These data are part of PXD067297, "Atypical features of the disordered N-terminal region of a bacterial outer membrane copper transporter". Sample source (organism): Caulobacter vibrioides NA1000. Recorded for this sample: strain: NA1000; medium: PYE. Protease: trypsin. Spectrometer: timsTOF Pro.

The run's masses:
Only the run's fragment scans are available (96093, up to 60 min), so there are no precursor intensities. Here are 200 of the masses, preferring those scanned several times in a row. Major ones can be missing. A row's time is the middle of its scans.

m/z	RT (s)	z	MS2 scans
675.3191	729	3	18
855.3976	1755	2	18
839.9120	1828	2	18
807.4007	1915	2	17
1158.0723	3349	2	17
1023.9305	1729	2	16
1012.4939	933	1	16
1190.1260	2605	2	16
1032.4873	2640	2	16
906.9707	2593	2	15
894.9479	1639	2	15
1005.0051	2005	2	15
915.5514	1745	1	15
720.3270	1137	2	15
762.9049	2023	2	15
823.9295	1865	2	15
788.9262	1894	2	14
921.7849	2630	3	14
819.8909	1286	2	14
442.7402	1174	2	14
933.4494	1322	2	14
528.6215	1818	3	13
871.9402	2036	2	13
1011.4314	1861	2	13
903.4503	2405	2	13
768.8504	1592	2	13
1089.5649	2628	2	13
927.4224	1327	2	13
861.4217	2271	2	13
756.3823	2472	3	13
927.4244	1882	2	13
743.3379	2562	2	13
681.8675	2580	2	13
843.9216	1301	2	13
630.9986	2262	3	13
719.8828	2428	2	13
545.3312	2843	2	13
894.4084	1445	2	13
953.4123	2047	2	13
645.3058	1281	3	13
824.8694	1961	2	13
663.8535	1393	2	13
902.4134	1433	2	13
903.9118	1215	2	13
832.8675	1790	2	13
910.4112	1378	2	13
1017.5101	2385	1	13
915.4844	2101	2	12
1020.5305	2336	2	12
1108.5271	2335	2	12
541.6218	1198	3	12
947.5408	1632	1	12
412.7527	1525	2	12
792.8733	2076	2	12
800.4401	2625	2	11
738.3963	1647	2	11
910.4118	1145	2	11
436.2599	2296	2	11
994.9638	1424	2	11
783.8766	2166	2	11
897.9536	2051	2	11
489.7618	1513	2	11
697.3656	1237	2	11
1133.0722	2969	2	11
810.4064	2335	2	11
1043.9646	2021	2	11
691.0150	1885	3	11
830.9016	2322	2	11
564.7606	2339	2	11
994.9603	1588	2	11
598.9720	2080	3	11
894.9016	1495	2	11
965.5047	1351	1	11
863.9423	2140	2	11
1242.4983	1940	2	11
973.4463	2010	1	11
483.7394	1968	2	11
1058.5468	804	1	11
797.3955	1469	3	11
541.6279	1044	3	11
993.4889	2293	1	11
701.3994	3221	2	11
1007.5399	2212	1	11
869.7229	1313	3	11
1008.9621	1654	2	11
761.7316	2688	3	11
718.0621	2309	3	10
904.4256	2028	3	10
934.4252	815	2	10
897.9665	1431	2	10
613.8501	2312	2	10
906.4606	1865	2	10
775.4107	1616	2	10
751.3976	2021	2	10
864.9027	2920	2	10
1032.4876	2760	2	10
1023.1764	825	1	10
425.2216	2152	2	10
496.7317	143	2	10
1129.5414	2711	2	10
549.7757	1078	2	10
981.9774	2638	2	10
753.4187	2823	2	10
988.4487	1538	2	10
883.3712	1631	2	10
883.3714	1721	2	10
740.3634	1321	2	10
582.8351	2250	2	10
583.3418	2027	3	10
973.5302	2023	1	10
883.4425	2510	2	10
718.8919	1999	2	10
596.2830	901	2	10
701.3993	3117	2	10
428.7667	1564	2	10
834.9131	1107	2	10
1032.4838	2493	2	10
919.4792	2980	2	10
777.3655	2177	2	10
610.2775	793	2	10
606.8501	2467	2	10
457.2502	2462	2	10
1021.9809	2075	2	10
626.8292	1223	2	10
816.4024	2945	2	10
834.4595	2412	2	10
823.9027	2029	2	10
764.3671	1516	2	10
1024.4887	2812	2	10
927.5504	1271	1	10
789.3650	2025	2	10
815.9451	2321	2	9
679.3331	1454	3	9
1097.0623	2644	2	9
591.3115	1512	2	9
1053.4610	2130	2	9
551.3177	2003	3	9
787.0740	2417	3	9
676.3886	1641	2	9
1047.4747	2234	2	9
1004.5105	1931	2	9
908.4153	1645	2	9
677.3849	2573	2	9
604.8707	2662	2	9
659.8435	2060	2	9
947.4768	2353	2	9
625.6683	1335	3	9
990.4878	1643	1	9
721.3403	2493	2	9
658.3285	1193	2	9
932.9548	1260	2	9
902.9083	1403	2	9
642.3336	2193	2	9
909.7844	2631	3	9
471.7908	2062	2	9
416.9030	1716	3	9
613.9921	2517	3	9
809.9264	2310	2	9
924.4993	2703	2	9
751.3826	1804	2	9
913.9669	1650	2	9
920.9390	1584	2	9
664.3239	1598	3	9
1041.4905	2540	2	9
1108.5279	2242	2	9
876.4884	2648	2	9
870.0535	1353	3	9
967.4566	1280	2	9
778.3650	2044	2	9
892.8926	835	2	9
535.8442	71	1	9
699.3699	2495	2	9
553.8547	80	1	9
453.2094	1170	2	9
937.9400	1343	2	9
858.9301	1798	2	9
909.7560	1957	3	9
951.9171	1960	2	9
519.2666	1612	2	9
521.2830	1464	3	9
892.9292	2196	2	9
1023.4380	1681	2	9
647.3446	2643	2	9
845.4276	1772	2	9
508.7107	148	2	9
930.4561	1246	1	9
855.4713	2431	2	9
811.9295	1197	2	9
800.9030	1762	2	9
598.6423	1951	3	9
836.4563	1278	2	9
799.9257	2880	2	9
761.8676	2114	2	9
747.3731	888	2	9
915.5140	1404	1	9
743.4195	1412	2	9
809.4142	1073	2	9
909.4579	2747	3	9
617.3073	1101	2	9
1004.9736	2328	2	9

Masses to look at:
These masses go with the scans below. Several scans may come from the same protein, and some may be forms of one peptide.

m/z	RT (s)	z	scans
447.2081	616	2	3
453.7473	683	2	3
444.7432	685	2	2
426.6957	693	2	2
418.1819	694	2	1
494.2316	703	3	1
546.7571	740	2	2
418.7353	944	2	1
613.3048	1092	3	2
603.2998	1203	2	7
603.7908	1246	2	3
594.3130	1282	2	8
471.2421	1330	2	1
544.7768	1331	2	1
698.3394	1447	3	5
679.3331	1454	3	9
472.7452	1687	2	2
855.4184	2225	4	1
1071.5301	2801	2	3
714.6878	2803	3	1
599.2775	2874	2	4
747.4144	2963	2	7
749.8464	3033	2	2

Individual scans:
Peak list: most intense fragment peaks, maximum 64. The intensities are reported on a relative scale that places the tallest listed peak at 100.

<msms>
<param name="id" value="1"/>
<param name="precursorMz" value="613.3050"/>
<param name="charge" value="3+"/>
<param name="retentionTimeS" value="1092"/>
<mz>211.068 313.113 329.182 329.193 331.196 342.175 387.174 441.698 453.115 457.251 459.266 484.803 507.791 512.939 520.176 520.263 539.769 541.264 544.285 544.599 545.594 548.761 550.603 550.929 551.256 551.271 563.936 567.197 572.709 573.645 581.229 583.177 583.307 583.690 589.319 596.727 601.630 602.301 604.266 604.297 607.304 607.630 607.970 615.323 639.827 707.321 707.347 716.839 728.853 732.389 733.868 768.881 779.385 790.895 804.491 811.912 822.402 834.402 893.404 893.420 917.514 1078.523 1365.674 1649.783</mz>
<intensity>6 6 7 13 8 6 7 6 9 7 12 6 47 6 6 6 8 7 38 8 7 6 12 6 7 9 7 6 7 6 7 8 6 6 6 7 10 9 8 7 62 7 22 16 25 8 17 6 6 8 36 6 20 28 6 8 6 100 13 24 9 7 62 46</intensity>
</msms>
What each peak is:
* 329.193 = y3
* 457.251 = y4
* 539.769 = y9 2+
* 544.285 = y5
* 607.304 = prec-H2O 3+
* 607.630 = prec-NH3 3+
* 639.827 = y11 2+
* 707.347 = y6
* 733.868 = y13 2+
* 790.895 = y14 2+
* 834.402 = y15 2+
* 893.404 = y8
* 1078.523 = y9
* 1365.674 = y12
* 1649.783 = y15-H2O
Match: GLSNTSTVK[Carbamidomethyl]DAYSQPGR
Confidence: good

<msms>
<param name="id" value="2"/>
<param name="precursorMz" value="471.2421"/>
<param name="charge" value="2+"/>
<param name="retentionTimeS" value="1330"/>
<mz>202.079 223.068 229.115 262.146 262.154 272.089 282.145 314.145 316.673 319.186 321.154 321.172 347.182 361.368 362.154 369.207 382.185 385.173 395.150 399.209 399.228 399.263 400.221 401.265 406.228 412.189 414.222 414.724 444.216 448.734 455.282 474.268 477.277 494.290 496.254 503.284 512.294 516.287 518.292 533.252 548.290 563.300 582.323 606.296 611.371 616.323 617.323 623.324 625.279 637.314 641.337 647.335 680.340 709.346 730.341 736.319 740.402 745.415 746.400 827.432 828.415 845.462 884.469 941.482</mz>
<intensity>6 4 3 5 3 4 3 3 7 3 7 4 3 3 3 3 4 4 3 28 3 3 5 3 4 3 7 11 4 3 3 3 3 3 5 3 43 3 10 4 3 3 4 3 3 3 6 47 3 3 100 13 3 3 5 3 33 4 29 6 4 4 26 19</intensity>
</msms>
What each peak is:
* 202.079 = b3
* 262.154 = y2
* 321.172 = y5 2+
* 382.185 = y3-NH3
* 399.209 = y3
* 412.189 = b5-H2O
* 414.222 = y7 2+
* 494.290 = y4-H2O
* 512.294 = y4
* 623.324 = y5-H2O
* 641.337 = y5
* 680.340 = b7
* 740.402 = y6
* 827.432 = y7
* 884.469 = y8
* 941.482 = prec
Match: GGSVELHSR
Confidence: firm

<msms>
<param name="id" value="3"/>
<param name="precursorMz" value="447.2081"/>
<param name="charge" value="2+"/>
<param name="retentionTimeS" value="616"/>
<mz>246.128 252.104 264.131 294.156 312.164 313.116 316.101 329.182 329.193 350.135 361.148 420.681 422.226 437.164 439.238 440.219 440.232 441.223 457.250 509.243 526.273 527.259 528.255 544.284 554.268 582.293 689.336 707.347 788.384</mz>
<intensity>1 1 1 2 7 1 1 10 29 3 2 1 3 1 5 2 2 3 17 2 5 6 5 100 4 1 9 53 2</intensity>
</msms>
Compared with scan 1, this peptide measures about 944.49 Da lighter. Shared peaks include that scan's y3, y4, y5 and y6.
What each peak is:
* 264.131 = y5-NH3 2+
* 312.164 = y3-NH3
* 329.193 = y3
* 350.135 = b3
* 437.164 = b4
* 439.238 = y4-H2O
* 457.250 = y4
* 526.273 = y5-H2O
* 527.259 = y5-NH3
* 544.284 = y5
* 689.336 = y6-H2O
* 707.347 = y6
Match: DAYSQPGR
Confidence: firm

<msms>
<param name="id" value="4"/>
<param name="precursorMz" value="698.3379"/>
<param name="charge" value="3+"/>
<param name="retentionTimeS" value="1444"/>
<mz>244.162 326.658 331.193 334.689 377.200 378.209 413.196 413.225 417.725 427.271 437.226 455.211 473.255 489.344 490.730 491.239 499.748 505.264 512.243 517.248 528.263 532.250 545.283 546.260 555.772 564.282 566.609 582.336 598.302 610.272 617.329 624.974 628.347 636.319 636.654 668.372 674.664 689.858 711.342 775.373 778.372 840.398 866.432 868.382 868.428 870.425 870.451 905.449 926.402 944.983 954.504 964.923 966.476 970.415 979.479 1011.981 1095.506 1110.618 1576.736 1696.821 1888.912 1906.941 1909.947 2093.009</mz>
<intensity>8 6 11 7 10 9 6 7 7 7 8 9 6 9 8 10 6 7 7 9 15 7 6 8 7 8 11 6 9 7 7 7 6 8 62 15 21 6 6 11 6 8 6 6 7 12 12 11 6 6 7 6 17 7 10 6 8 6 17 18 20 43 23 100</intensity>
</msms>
What each peak is:
* 244.162 = y2
* 331.193 = y3
* 334.689 = y6 2+
* 491.239 = y9-NH3 2+
* 499.748 = y9 2+
* 528.263 = y10 2+
* 636.319 = y18 3+
* 668.372 = y6
* 674.664 = y19 3+
* 775.373 = y15 2+
* 840.398 = y16-NH3 2+
* 870.425 = y8
* 905.449 = y17 2+
* 944.983 = y18-H2O 2+
* 1095.506 = b11
* 1696.821 = y16
* 1888.912 = y18-H2O
* 1906.941 = y18
* 2093.009 = prec
Match: ADPLFH[Carbamidomethyl]ASAAGQSDSHLSPK
Confidence: fair

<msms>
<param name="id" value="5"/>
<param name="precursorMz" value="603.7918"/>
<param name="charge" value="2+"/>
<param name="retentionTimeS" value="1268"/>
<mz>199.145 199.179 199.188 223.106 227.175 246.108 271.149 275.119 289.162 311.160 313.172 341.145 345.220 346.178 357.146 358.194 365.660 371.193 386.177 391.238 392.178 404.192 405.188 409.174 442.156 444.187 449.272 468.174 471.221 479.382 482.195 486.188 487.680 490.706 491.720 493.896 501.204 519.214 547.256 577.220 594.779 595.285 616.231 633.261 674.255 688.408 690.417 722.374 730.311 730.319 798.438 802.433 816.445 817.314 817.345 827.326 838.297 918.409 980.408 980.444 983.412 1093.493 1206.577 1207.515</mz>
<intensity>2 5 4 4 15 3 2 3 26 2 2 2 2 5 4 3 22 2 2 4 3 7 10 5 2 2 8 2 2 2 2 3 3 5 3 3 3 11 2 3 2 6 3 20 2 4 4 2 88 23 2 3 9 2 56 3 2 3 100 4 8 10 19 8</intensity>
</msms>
What each peak is:
* 199.179 = a2
* 227.175 = b2
* 271.149 = y2-H2O
* 289.162 = y2
* 357.146 = y6-NH3 2+
* 365.660 = y6 2+
* 386.177 = y3-H2O
* 404.192 = y3
* 409.174 = y7 2+
* 442.156 = internal PNDN[Deamidated]
* 482.195 = y8-NH3 2+
* 490.706 = y8 2+
* 501.204 = y4-H2O
* 519.214 = y4
* 547.256 = y9 2+
* 594.779 = prec-H2O 2+
* 595.285 = prec-NH3 2+
* 616.231 = y5-NH3
* 633.261 = y5
* 730.311 = y6
* 817.345 = y7
* 918.409 = b8
* 980.408 = y8
* 1093.493 = y9
* 1206.577 = prec
Match: LIYSPNDN[Deamidated]NR
Confidence: firm

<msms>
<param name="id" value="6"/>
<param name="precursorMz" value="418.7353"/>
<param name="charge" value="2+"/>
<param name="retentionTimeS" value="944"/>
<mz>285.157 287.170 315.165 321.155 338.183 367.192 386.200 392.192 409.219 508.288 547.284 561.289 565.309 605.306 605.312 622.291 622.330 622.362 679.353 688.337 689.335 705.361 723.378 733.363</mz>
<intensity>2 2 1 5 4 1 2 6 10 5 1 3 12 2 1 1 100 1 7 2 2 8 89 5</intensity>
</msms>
What each peak is:
* 285.157 = internal GGVA
* 315.165 = internal TGGV
* 321.155 = y2-NH3
* 338.183 = y2
* 392.192 = y3-NH3
* 409.219 = y3
* 508.288 = y4
* 565.309 = y5
* 605.306 = y6-NH3
* 622.330 = y6
* 705.361 = y7-H2O
* 723.378 = y7
Match: ITGGVAYR
Confidence: firm

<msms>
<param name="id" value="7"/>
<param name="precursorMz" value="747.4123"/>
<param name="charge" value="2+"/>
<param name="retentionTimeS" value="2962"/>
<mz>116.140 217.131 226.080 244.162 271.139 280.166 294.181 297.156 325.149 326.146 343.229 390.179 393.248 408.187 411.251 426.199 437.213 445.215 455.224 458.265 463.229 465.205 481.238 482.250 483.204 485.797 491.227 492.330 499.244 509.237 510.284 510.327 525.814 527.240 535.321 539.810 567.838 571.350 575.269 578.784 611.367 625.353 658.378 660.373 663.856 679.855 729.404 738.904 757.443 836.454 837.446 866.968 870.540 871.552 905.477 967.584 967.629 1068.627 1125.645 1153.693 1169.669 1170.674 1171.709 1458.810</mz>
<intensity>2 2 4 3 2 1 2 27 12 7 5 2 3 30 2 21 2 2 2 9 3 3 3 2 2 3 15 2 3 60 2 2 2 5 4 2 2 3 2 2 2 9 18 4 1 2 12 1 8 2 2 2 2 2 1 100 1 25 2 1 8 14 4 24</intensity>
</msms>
What each peak is:
* 226.080 = b3
* 297.156 = a4
* 325.149 = b4
* 343.229 = y3
* 408.187 = b5-H2O
* 426.199 = b5
* 458.265 = y4
* 509.237 = b6-H2O
* 510.327 = internal PLVSI
* 525.814 = y10-H2O 2+
* 527.240 = b6
* 571.350 = y5
* 625.353 = internal PLVSID
* 658.378 = y6
* 738.904 = prec-NH3 2+
* 757.443 = y7
* 836.454 = b9
* 870.540 = y8
* 905.477 = b10-H2O
* 967.584 = y9
* 1068.627 = y10
* 1169.669 = y11
Match: AN[Ammonia-loss]GVTTPLVSIDPVK
Confidence: fair

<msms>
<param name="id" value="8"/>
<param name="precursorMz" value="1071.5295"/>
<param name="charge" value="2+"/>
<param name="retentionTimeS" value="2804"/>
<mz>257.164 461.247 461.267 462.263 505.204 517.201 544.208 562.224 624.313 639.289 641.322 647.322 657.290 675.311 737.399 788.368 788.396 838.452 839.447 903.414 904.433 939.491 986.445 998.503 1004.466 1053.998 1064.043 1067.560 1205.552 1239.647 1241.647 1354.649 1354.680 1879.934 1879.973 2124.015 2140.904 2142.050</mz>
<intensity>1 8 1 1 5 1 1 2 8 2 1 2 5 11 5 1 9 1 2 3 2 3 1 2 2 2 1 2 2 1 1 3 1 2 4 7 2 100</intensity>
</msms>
What each peak is:
* 461.247 = y3
* 505.204 = b5
* 544.208 = b6-H2O
* 562.224 = b6
* 624.313 = y4
* 657.290 = b7-H2O
* 675.311 = b7
* 737.399 = y5
* 788.396 = b8
* 838.452 = y6
* 903.414 = b9
* 939.491 = y7
* 986.445 = b10-H2O
* 1004.466 = b10
* 1067.560 = y8
* 1239.647 = y10
* 1354.649 = y11
* 1879.973 = y17
* 2142.050 = prec
Match: FDGGQGLIDTAQTTLYWQK
Confidence: firm

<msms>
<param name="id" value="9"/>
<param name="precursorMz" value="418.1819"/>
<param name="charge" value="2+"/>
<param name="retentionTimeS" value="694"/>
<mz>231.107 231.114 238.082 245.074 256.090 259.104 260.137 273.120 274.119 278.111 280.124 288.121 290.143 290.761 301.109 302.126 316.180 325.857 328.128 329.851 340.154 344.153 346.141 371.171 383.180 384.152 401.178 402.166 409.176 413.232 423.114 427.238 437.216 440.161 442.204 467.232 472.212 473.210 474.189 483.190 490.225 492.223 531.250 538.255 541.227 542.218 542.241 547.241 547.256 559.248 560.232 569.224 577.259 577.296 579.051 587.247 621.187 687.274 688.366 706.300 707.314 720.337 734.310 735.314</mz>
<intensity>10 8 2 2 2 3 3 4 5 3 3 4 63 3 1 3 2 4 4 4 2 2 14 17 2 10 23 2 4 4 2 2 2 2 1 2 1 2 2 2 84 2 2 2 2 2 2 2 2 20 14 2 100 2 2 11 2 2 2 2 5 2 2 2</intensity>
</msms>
What each peak is:
* 231.114 = a2
* 259.104 = b2
* 273.120 = y2-NH3
* 280.124 = y5-H2O 2+
* 288.121 = internal SAE
* 290.143 = y2
* 328.128 = b3-H2O
* 346.141 = b3
* 401.178 = y3-H2O
* 402.166 = y3-NH3
* 409.176 = prec-H2O 2+
* 472.212 = y4-H2O
* 490.225 = y4
* 559.248 = y5-H2O
* 560.232 = y5-NH3
* 577.259 = y5
* 707.314 = y6-NH3
Match: [Gln->pyro-Glu]-QFSAEDR
Confidence: good

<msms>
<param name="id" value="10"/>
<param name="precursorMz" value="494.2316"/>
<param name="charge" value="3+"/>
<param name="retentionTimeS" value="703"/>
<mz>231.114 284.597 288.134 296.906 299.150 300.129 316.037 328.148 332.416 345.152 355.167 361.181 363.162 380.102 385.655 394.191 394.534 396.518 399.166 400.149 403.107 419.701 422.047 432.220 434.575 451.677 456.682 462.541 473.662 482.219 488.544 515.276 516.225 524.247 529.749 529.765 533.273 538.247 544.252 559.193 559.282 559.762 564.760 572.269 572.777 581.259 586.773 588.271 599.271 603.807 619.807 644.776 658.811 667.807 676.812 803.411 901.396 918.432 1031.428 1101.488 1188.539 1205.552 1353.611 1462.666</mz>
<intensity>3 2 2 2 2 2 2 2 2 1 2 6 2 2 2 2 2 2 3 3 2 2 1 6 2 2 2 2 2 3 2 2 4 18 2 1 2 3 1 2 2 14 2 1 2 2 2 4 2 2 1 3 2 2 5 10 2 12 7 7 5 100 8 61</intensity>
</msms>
What each peak is:
* 345.152 = b3-H2O
* 361.181 = y3
* 363.162 = b3
* 432.220 = y4
* 516.225 = b9-H2O 2+
* 524.247 = y9 2+
* 533.273 = y5
* 559.762 = y10 2+
* 644.776 = b12-H2O 2+
* 667.807 = y12-H2O 2+
* 676.812 = y12 2+
* 803.411 = y7
* 918.432 = y8
* 1101.488 = y10-NH3
* 1188.539 = y11-NH3
* 1205.552 = y11
Match: QFSAEDRNTAADR
Confidence: firm

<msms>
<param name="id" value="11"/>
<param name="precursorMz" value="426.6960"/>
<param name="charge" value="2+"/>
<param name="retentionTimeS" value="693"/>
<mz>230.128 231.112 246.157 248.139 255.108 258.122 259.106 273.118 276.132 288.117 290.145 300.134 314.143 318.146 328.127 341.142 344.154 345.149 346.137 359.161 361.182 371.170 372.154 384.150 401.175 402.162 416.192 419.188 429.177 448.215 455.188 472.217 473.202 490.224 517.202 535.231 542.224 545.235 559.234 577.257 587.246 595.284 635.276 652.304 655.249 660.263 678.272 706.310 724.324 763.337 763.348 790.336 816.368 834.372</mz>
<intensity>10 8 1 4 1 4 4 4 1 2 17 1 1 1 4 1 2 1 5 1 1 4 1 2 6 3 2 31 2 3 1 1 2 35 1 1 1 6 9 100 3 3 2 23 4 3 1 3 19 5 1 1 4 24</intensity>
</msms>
Relative to scan 9, this peptide measures about 17.03 Da heavier. The peaks in common include scan 9's y2, y4 and y5. Shifted by that mass: that scan's b2 to 276.132.
What each peak is:
* 248.139 = a2
* 258.122 = b2-H2O
* 259.106 = b2-NH3
* 273.118 = y2-NH3
* 276.132 = b2
* 288.117 = internal SAE
* 290.145 = y2
* 346.137 = b3-NH3
* 401.175 = y3-H2O
* 402.162 = y3-NH3
* 416.192 = b4-H2O
* 419.188 = y3
* 472.217 = y4-H2O
* 473.202 = y4-NH3
* 490.224 = y4
* 545.235 = b5-H2O
* 577.257 = y5
* 660.263 = b6-H2O
* 678.272 = b6
* 706.310 = y6-H2O
* 724.324 = y6
Match: QFSAEDR
Confidence: firm

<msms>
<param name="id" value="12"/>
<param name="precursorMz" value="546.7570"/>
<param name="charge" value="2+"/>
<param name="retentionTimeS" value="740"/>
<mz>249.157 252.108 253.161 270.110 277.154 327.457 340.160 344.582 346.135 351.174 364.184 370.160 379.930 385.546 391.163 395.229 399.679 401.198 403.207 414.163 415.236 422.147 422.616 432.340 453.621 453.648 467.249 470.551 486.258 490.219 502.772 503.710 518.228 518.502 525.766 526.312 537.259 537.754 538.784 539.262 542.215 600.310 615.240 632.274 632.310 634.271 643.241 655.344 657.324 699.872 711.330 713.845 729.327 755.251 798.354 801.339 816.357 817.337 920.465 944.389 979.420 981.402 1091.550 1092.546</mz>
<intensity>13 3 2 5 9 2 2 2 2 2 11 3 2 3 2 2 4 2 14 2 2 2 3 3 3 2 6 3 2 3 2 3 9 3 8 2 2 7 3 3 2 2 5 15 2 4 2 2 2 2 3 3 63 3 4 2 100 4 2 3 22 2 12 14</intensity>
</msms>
What each peak is:
* 249.157 = a2
* 277.154 = b2
* 364.184 = b3
* 399.679 = y7-H2O 2+
* 403.207 = y3
* 414.163 = internal SPND
* 490.219 = y8 2+
* 518.228 = y4
* 537.754 = prec-H2O 2+
* 615.240 = y5-NH3
* 632.274 = y5
* 729.327 = y6
* 798.354 = y7-H2O
* 816.357 = y7
* 979.420 = y8
Match: IYSPNDNNR
Confidence: firm

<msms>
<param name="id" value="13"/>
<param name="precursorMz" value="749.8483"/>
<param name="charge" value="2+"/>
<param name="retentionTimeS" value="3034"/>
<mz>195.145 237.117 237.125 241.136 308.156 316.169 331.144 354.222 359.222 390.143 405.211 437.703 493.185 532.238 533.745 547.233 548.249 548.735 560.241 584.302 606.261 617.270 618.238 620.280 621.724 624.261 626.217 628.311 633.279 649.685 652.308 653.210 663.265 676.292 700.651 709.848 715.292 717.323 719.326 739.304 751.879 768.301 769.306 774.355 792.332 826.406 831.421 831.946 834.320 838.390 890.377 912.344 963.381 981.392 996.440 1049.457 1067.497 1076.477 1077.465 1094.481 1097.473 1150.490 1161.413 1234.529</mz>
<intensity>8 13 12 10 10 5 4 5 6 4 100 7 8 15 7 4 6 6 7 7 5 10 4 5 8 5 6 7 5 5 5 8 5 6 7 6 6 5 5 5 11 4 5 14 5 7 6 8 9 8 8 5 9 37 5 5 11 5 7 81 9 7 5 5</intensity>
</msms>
What each peak is:
* 237.125 = y2
* 308.156 = y3
* 390.143 = internal TC[Carbamidomethyl]AG
* 405.211 = y4
* 560.241 = b6
* 617.270 = b7
* 834.320 = b9
* 963.381 = b10-H2O
* 981.392 = b10
* 1076.477 = b11-H2O
* 1094.481 = b11
Match: AGVTC[Carbamidomethyl]AGGC[Carbamidomethyl]FIPAAF
Confidence: firm

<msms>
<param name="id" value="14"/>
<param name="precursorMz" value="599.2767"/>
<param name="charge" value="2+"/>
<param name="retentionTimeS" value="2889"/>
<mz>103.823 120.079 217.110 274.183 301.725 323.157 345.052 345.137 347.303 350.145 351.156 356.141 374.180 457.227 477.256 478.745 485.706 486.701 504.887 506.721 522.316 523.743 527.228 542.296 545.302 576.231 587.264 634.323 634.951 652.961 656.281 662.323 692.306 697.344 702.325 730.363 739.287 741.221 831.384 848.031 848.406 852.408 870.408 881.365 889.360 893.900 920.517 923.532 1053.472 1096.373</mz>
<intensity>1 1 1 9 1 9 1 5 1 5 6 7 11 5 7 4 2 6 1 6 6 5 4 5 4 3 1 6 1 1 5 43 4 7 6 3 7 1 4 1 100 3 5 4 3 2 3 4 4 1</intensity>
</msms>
What each peak is:
* 274.183 = y2
* 323.157 = y5-NH3 2+
* 350.145 = b2
* 662.323 = y5
* 831.384 = y6-NH3
* 848.406 = y6
Match: YWWWSDVR
Confidence: good

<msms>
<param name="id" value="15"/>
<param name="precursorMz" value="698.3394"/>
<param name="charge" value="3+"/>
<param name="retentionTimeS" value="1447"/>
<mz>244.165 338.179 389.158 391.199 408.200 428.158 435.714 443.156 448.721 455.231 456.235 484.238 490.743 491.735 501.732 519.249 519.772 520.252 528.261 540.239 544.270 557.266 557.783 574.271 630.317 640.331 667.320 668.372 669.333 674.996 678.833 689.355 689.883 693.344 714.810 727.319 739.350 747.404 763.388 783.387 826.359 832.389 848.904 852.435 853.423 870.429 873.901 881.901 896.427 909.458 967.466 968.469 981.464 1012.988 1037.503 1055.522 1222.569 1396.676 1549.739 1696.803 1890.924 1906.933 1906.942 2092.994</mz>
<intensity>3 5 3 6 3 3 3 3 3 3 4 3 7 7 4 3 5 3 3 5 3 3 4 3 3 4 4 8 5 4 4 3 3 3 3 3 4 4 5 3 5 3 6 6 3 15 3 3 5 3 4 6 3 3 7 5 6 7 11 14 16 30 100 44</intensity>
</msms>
What each peak is:
* 244.165 = y2
* 435.714 = y8 2+
* 448.721 = b8 2+
* 484.238 = b9 2+
* 490.743 = y9-H2O 2+
* 519.249 = y10-H2O 2+
* 528.261 = y10 2+
* 544.270 = b5
* 668.372 = y6
* 669.333 = y14-H2O 2+
* 783.387 = y7
* 848.904 = y16 2+
* 852.435 = y8-H2O
* 870.429 = y8
* 881.901 = b17 2+
* 896.427 = b8
* 967.466 = b9
* 981.464 = y9-NH3
* 1037.503 = y10-H2O
* 1055.522 = y10
* 1549.739 = y15
* 1696.803 = y16
* 1906.942 = y18
* 2092.994 = prec
Match: ADPLFH[Carbamidomethyl]ASAAGQSDSHLSPK
Confidence: fair

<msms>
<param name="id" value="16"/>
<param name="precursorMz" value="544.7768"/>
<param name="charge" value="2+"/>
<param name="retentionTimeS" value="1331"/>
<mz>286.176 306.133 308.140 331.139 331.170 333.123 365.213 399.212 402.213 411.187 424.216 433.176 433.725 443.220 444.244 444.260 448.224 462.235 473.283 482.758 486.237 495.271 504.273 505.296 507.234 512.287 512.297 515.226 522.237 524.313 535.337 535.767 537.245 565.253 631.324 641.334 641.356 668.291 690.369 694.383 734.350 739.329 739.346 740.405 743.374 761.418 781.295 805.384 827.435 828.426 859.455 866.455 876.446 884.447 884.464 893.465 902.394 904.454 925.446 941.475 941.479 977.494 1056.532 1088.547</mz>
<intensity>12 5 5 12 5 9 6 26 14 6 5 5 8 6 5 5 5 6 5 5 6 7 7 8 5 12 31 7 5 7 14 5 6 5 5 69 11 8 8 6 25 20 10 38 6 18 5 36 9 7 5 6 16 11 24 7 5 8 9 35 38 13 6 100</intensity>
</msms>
Against scan 2, this peptide measures about 147.07 Da heavier. The peaks in common include that scan's y3, y4, y5, y6, y7 and y8.
What each peak is:
* 331.139 = b4-H2O
* 399.212 = y3
* 433.725 = y8-H2O 2+
* 448.224 = b5
* 462.235 = y9-H2O 2+
* 495.271 = y4-NH3
* 512.297 = y4
* 535.767 = prec-H2O 2+
* 641.334 = y5
* 740.405 = y6
* 827.435 = y7
* 866.455 = y8-H2O
* 884.464 = y8
* 941.479 = y9
* 1088.547 = prec
Match: FGGSVELHSR
Confidence: firm

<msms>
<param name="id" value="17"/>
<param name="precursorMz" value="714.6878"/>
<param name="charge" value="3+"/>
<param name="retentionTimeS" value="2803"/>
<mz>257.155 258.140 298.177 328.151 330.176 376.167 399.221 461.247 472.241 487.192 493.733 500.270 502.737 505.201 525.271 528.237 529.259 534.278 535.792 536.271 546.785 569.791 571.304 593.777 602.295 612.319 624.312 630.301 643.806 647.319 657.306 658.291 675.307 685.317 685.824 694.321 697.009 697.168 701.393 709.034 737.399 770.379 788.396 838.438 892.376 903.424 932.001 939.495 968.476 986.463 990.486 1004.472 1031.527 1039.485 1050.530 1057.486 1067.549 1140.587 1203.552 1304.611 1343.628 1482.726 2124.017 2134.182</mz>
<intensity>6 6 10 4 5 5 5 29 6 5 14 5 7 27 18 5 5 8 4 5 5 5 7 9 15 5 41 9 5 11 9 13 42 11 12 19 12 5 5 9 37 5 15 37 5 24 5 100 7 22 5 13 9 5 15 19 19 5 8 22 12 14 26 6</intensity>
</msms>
The same neutral mass as scan 8, at another charge and at about the same time. The peaks in common include scan 8's b9, b10, y3, y4, y5, y6, y7 and y8.
What each peak is:
* 258.140 = y2-NH3
* 399.221 = internal GLID
* 461.247 = y3
* 487.192 = b5-H2O
* 505.201 = b5
* 525.271 = y8-H2O 2+
* 534.278 = y8 2+
* 569.791 = y9 2+
* 624.312 = y4
* 657.306 = b7-H2O
* 658.291 = b7-NH3
* 675.307 = b7
* 737.399 = y5
* 770.379 = b8-H2O
* 788.396 = b8
* 838.438 = y6
* 903.424 = b9
* 939.495 = y7
* 986.463 = b10-H2O
* 1004.472 = b10
* 1050.530 = y8-NH3
* 1057.486 = b11-H2O
* 1067.549 = y8
* 1203.552 = b12
* 1304.611 = b13
Match: FDGGQGLIDTAQTTLYWQK
Confidence: firm

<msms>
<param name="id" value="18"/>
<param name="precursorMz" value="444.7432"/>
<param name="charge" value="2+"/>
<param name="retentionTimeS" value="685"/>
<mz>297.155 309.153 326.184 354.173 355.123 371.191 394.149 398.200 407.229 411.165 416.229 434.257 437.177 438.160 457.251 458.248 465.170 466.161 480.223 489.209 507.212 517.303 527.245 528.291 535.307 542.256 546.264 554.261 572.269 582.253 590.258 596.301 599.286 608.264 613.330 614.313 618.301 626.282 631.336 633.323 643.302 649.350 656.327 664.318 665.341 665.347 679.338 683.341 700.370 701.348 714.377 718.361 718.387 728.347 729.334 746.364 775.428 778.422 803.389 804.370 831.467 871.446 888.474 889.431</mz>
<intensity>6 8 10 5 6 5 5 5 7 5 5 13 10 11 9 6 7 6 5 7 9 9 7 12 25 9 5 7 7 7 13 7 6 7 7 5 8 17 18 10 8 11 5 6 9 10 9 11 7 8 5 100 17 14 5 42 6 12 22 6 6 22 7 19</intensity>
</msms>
What each peak is:
* 297.155 = internal LS[Dehydrated]N
* 326.184 = a4
* 354.173 = b4
* 398.200 = internal LS[Dehydrated]NT
* 407.229 = y8-H2O 2+
* 416.229 = y8 2+
* 434.257 = y4
* 517.303 = y5-H2O
* 535.307 = y5
* 542.256 = b6
* 626.282 = b7-NH3
* 631.336 = y6-H2O
* 643.302 = b7
* 649.350 = y6
* 700.370 = y7-H2O
* 701.348 = y7-NH3
* 718.361 = y7
* 831.467 = y8
* 888.474 = prec
Match: GLS[Dehydrated]NTSTVK
Confidence: tentative
Close rivals: GLSNT[Dehydrated]STVK (speculative)

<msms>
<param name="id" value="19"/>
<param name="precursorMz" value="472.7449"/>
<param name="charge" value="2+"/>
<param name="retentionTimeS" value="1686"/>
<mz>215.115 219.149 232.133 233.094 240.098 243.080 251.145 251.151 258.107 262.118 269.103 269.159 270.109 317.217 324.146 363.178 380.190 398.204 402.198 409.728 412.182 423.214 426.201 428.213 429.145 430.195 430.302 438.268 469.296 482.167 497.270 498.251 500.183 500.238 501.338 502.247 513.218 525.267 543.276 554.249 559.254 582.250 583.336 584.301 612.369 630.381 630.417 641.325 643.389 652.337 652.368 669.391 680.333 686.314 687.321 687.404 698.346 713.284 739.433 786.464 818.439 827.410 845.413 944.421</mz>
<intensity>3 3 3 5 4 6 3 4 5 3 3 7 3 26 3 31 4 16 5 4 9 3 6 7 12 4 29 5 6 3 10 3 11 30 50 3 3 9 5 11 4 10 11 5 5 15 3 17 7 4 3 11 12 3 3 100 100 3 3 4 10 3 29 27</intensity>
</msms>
What each peak is:
* 219.149 = a2
* 251.151 = y2-H2O
* 262.118 = internal FGG
* 269.159 = y2
* 380.190 = y3-H2O
* 398.204 = y3
* 423.214 = y8 2+
* 497.270 = y4
* 584.301 = y5
* 641.325 = y6
* 680.333 = y7-H2O
* 698.346 = y7
* 827.410 = y8-H2O
* 845.413 = y8
Match: VFGGSVELH
Confidence: firm

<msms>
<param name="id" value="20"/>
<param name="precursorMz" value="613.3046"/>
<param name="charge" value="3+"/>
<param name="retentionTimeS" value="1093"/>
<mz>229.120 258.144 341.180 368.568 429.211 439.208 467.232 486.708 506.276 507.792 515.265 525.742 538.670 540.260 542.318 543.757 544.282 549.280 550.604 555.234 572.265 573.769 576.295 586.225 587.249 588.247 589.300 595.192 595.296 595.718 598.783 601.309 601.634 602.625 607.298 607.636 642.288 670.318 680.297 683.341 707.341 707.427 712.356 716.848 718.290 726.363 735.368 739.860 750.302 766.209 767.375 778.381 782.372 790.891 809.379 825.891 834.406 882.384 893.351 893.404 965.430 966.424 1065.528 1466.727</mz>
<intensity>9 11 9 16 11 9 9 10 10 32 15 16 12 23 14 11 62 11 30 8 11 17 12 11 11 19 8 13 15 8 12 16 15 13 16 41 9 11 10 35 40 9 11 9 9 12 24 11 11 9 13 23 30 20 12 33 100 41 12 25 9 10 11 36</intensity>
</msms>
Same precursor as scan 1 and at about the same time. Recurring here: that scan's y5, y6, y8, y14 2+ and y15 2+.
What each peak is:
* 258.144 = b3
* 544.282 = y5
* 589.300 = y10 2+
* 607.298 = prec-H2O 3+
* 607.636 = prec-NH3 3+
* 683.341 = y12 2+
* 707.341 = y6
* 778.381 = y7
* 782.372 = y14-NH3 2+
* 790.891 = y14 2+
* 825.891 = y15-NH3 2+
* 834.406 = y15 2+
* 893.404 = y8
* 1466.727 = y13
Match: GLSNTSTVK[Carbamidomethyl]DAYSQPGR
Confidence: fair

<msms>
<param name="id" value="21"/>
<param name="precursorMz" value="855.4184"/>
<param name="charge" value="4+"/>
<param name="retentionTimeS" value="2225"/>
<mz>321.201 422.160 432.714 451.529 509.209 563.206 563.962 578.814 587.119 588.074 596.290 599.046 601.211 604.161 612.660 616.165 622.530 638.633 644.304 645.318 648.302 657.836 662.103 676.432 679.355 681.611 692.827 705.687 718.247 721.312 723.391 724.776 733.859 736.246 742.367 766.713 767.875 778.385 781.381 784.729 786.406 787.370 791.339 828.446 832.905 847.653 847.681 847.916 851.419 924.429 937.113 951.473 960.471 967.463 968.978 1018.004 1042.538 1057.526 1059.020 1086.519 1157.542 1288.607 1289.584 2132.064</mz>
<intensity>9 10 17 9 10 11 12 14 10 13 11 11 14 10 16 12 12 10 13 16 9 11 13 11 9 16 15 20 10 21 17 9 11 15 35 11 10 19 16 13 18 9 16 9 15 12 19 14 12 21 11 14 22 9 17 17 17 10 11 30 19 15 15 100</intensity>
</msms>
What each peak is:
* 778.385 = y21 3+
* 781.381 = b8
* 786.406 = y14 2+
* 1018.004 = y18 2+
* 1042.538 = y9
* 1057.526 = y19-H2O 2+
* 1086.519 = b11
* 2132.064 = y19
Match: APSPSQVNTGFSNPVSNYQSISNPDLKPETSR
Confidence: tentative

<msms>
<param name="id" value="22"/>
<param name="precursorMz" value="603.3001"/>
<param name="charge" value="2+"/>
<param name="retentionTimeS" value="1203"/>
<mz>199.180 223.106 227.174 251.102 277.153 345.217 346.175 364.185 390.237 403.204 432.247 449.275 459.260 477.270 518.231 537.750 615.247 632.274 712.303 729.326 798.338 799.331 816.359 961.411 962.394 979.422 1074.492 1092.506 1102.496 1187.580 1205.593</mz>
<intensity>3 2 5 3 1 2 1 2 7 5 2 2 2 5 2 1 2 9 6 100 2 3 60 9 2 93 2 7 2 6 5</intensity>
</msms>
Compared with scan 5, the neutral mass is about 0.98 Da lighter. Shared peaks include scan 5's b2. Moved by the same mass: that scan's y3 to 403.204, y4 to 518.231, y5 to 632.274, y6 to 729.326, y7 to 816.359.
What each peak is:
* 199.180 = a2
* 223.106 = internal YS-CO
* 227.174 = b2
* 251.102 = internal YS
* 277.153 = internal IY
* 346.175 = internal IYS-H2O
* 364.185 = internal IYS
* 390.237 = b3
* 403.204 = y3
* 449.275 = a4
* 459.260 = b4-H2O
* 477.270 = b4
* 518.231 = y4
* 537.750 = y9-H2O 2+
* 615.247 = y5-NH3
* 632.274 = y5
* 712.303 = y6-NH3
* 729.326 = y6
* 799.331 = y7-NH3
* 816.359 = y7
* 961.411 = y8-H2O
* 962.394 = y8-NH3
* 979.422 = y8
* 1074.492 = y9-H2O
* 1092.506 = y9
* 1205.593 = prec
Match: LIYSPNDNNR
Confidence: firm

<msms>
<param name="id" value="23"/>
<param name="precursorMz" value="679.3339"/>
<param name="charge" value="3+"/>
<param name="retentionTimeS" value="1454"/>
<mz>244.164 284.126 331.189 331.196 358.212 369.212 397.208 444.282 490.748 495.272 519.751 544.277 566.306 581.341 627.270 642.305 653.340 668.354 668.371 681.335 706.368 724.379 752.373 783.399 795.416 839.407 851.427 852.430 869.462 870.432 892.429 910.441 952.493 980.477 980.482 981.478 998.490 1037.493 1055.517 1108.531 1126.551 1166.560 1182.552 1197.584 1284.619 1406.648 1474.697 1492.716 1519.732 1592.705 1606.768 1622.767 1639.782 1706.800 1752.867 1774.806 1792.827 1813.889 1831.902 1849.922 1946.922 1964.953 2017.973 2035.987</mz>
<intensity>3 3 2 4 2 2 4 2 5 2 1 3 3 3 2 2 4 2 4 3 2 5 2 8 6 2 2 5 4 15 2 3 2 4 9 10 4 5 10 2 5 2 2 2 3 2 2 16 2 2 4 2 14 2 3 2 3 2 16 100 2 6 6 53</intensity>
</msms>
What each peak is:
* 244.164 = y2
* 284.126 = b3
* 331.196 = y3
* 358.212 = internal PLF
* 369.212 = a4
* 397.208 = b4
* 444.282 = y4
* 490.748 = y9-H2O 2+
* 495.272 = internal PLFH
* 519.751 = b11 2+
* 544.277 = b5
* 566.306 = internal PLFHA
* 581.341 = y5
* 653.340 = a6
* 668.371 = y6
* 681.335 = b6
* 724.379 = a7
* 752.373 = b7
* 783.399 = y7
* 839.407 = b8
* 870.432 = y8
* 892.429 = b9-H2O
* 910.441 = b9
* 980.482 = y9-H2O
* 981.478 = b10
* 998.490 = y9
* 1037.493 = y10-H2O
* 1055.517 = y10
* 1108.531 = y11-H2O
* 1126.551 = y11
* 1166.560 = b12
* 1197.584 = y12
* 1284.619 = y13
* 1474.697 = y15-H2O
* 1492.716 = y15
* 1592.705 = b16
* 1622.767 = y16-NH3
* 1639.782 = y16
* 1752.867 = y17
* 1774.806 = b18-H2O
* 1792.827 = b18
* 1831.902 = y18-H2O
* 1849.922 = y18
* 1946.922 = y19-H2O
* 1964.953 = y19
* 2035.987 = prec
Match: ADPLFHASAAGQSDSHLSPK
Confidence: firm

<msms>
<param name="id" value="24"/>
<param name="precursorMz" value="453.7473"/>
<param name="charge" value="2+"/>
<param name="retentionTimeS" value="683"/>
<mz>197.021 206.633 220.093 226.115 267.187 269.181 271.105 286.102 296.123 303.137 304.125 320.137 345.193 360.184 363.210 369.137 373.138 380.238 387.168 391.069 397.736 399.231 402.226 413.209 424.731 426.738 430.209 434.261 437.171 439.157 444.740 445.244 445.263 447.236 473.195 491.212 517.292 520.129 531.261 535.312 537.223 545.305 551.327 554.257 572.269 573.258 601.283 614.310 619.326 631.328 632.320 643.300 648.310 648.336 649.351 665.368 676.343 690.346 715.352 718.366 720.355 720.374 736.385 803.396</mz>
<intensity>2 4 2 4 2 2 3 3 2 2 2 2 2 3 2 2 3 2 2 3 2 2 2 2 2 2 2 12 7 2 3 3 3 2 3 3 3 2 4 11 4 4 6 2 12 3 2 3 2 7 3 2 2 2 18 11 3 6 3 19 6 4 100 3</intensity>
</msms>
What each peak is:
* 360.184 = y7-NH3 2+
* 434.261 = y4
* 444.740 = prec-H2O 2+
* 445.244 = prec-NH3 2+
* 517.292 = y5-H2O
* 535.312 = y5
* 632.320 = y6-NH3
* 643.300 = b7-H2O
* 649.351 = y6
* 718.366 = y7-H2O
* 736.385 = y7
Match: GLSNTSTVK
Confidence: firm

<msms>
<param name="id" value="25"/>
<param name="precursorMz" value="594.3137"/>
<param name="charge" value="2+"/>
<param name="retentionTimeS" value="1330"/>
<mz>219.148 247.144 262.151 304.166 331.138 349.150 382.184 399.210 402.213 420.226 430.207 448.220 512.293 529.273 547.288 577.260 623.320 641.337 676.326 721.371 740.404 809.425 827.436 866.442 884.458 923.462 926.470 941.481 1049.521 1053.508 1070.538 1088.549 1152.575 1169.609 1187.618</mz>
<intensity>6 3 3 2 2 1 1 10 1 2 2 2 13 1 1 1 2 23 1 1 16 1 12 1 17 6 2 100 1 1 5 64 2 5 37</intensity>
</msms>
Against scan 16, the neutral mass is about 99.07 Da heavier. The peaks in common include that scan's y3, y4, y5, y6, y7, y8 and y9. Shifted by that mass: that scan's b5 to 547.288 (b6 here).
What each peak is:
* 219.148 = a2
* 247.144 = b2
* 262.151 = y2
* 304.166 = b3
* 349.150 = internal FGGS
* 382.184 = y3-NH3
* 399.210 = y3
* 420.226 = a5
* 430.207 = b5-H2O
* 448.220 = b5
* 512.293 = y4
* 529.273 = b6-H2O
* 547.288 = b6
* 623.320 = y5-H2O
* 641.337 = y5
* 676.326 = b7
* 740.404 = y6
* 809.425 = y7-H2O
* 827.436 = y7
* 866.442 = y8-H2O
* 884.458 = y8
* 923.462 = y9-H2O
* 926.470 = b9
* 941.481 = y9
* 1070.538 = y10-H2O
* 1088.549 = y10
* 1187.618 = prec
Match: VFGGSVELHSR
Confidence: firm

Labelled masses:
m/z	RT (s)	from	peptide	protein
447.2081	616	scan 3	DAYSQPGR	hutA
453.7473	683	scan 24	GLSNTSTVK	hutA
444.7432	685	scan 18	GLS[Dehydrated]NTSTVK (only a guess)	hutA, if the peptide is right
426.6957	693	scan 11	QFSAEDR	hutA
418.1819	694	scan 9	[Gln->pyro-Glu]-QFSAEDR	hutA
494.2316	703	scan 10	QFSAEDRNTAADR	hutA
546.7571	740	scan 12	IYSPNDNNR	hutA
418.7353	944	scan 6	ITGGVAYR	hutA
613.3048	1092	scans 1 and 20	GLSNTSTVK[Carbamidomethyl]DAYSQPGR	hutA
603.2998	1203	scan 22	LIYSPNDNNR	hutA
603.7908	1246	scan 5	LIYSPNDN[Deamidated]NR	hutA
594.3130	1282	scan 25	VFGGSVELHSR	hutA
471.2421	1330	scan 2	GGSVELHSR	hutA
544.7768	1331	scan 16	FGGSVELHSR	hutA
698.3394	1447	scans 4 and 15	ADPLFH[Carbamidomethyl]ASAAGQSDSHLSPK (uncertain)	hutA, if the peptide is right
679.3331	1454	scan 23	ADPLFHASAAGQSDSHLSPK	hutA
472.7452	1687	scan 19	VFGGSVELH	hutA
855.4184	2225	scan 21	APSPSQVNTGFSNPVSNYQSISNPDLKPETSR (uncertain)	hutA, if the peptide is right
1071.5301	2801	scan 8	FDGGQGLIDTAQTTLYWQK	hutA
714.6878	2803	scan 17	FDGGQGLIDTAQTTLYWQK	hutA
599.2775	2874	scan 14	YWWWSDVR	hutA
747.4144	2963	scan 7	AN[Ammonia-loss]GVTTPLVSIDPVK (uncertain)	hutA, if the peptide is right
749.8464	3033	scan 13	AGVTC[Carbamidomethyl]AGGC[Carbamidomethyl]FIPAAF	hutA

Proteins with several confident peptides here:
- Scans 1, 2, 3, 5, 6, 8, 9, 10, 11, 12, 13, 14, 16, 17, 19, 22, 23, 24 and 25: 16 peptides of TonB-dependent outer membrane channel HutA (hutA, A0A0H3CA06). These scans cover residues 260-269, 319-337, 342-354, 364-374, 453-472, 626-633, 656-670 and 699-723 of its 733 residues. Scans 4, 7, 15, 18, 20 and 21 may belong here too.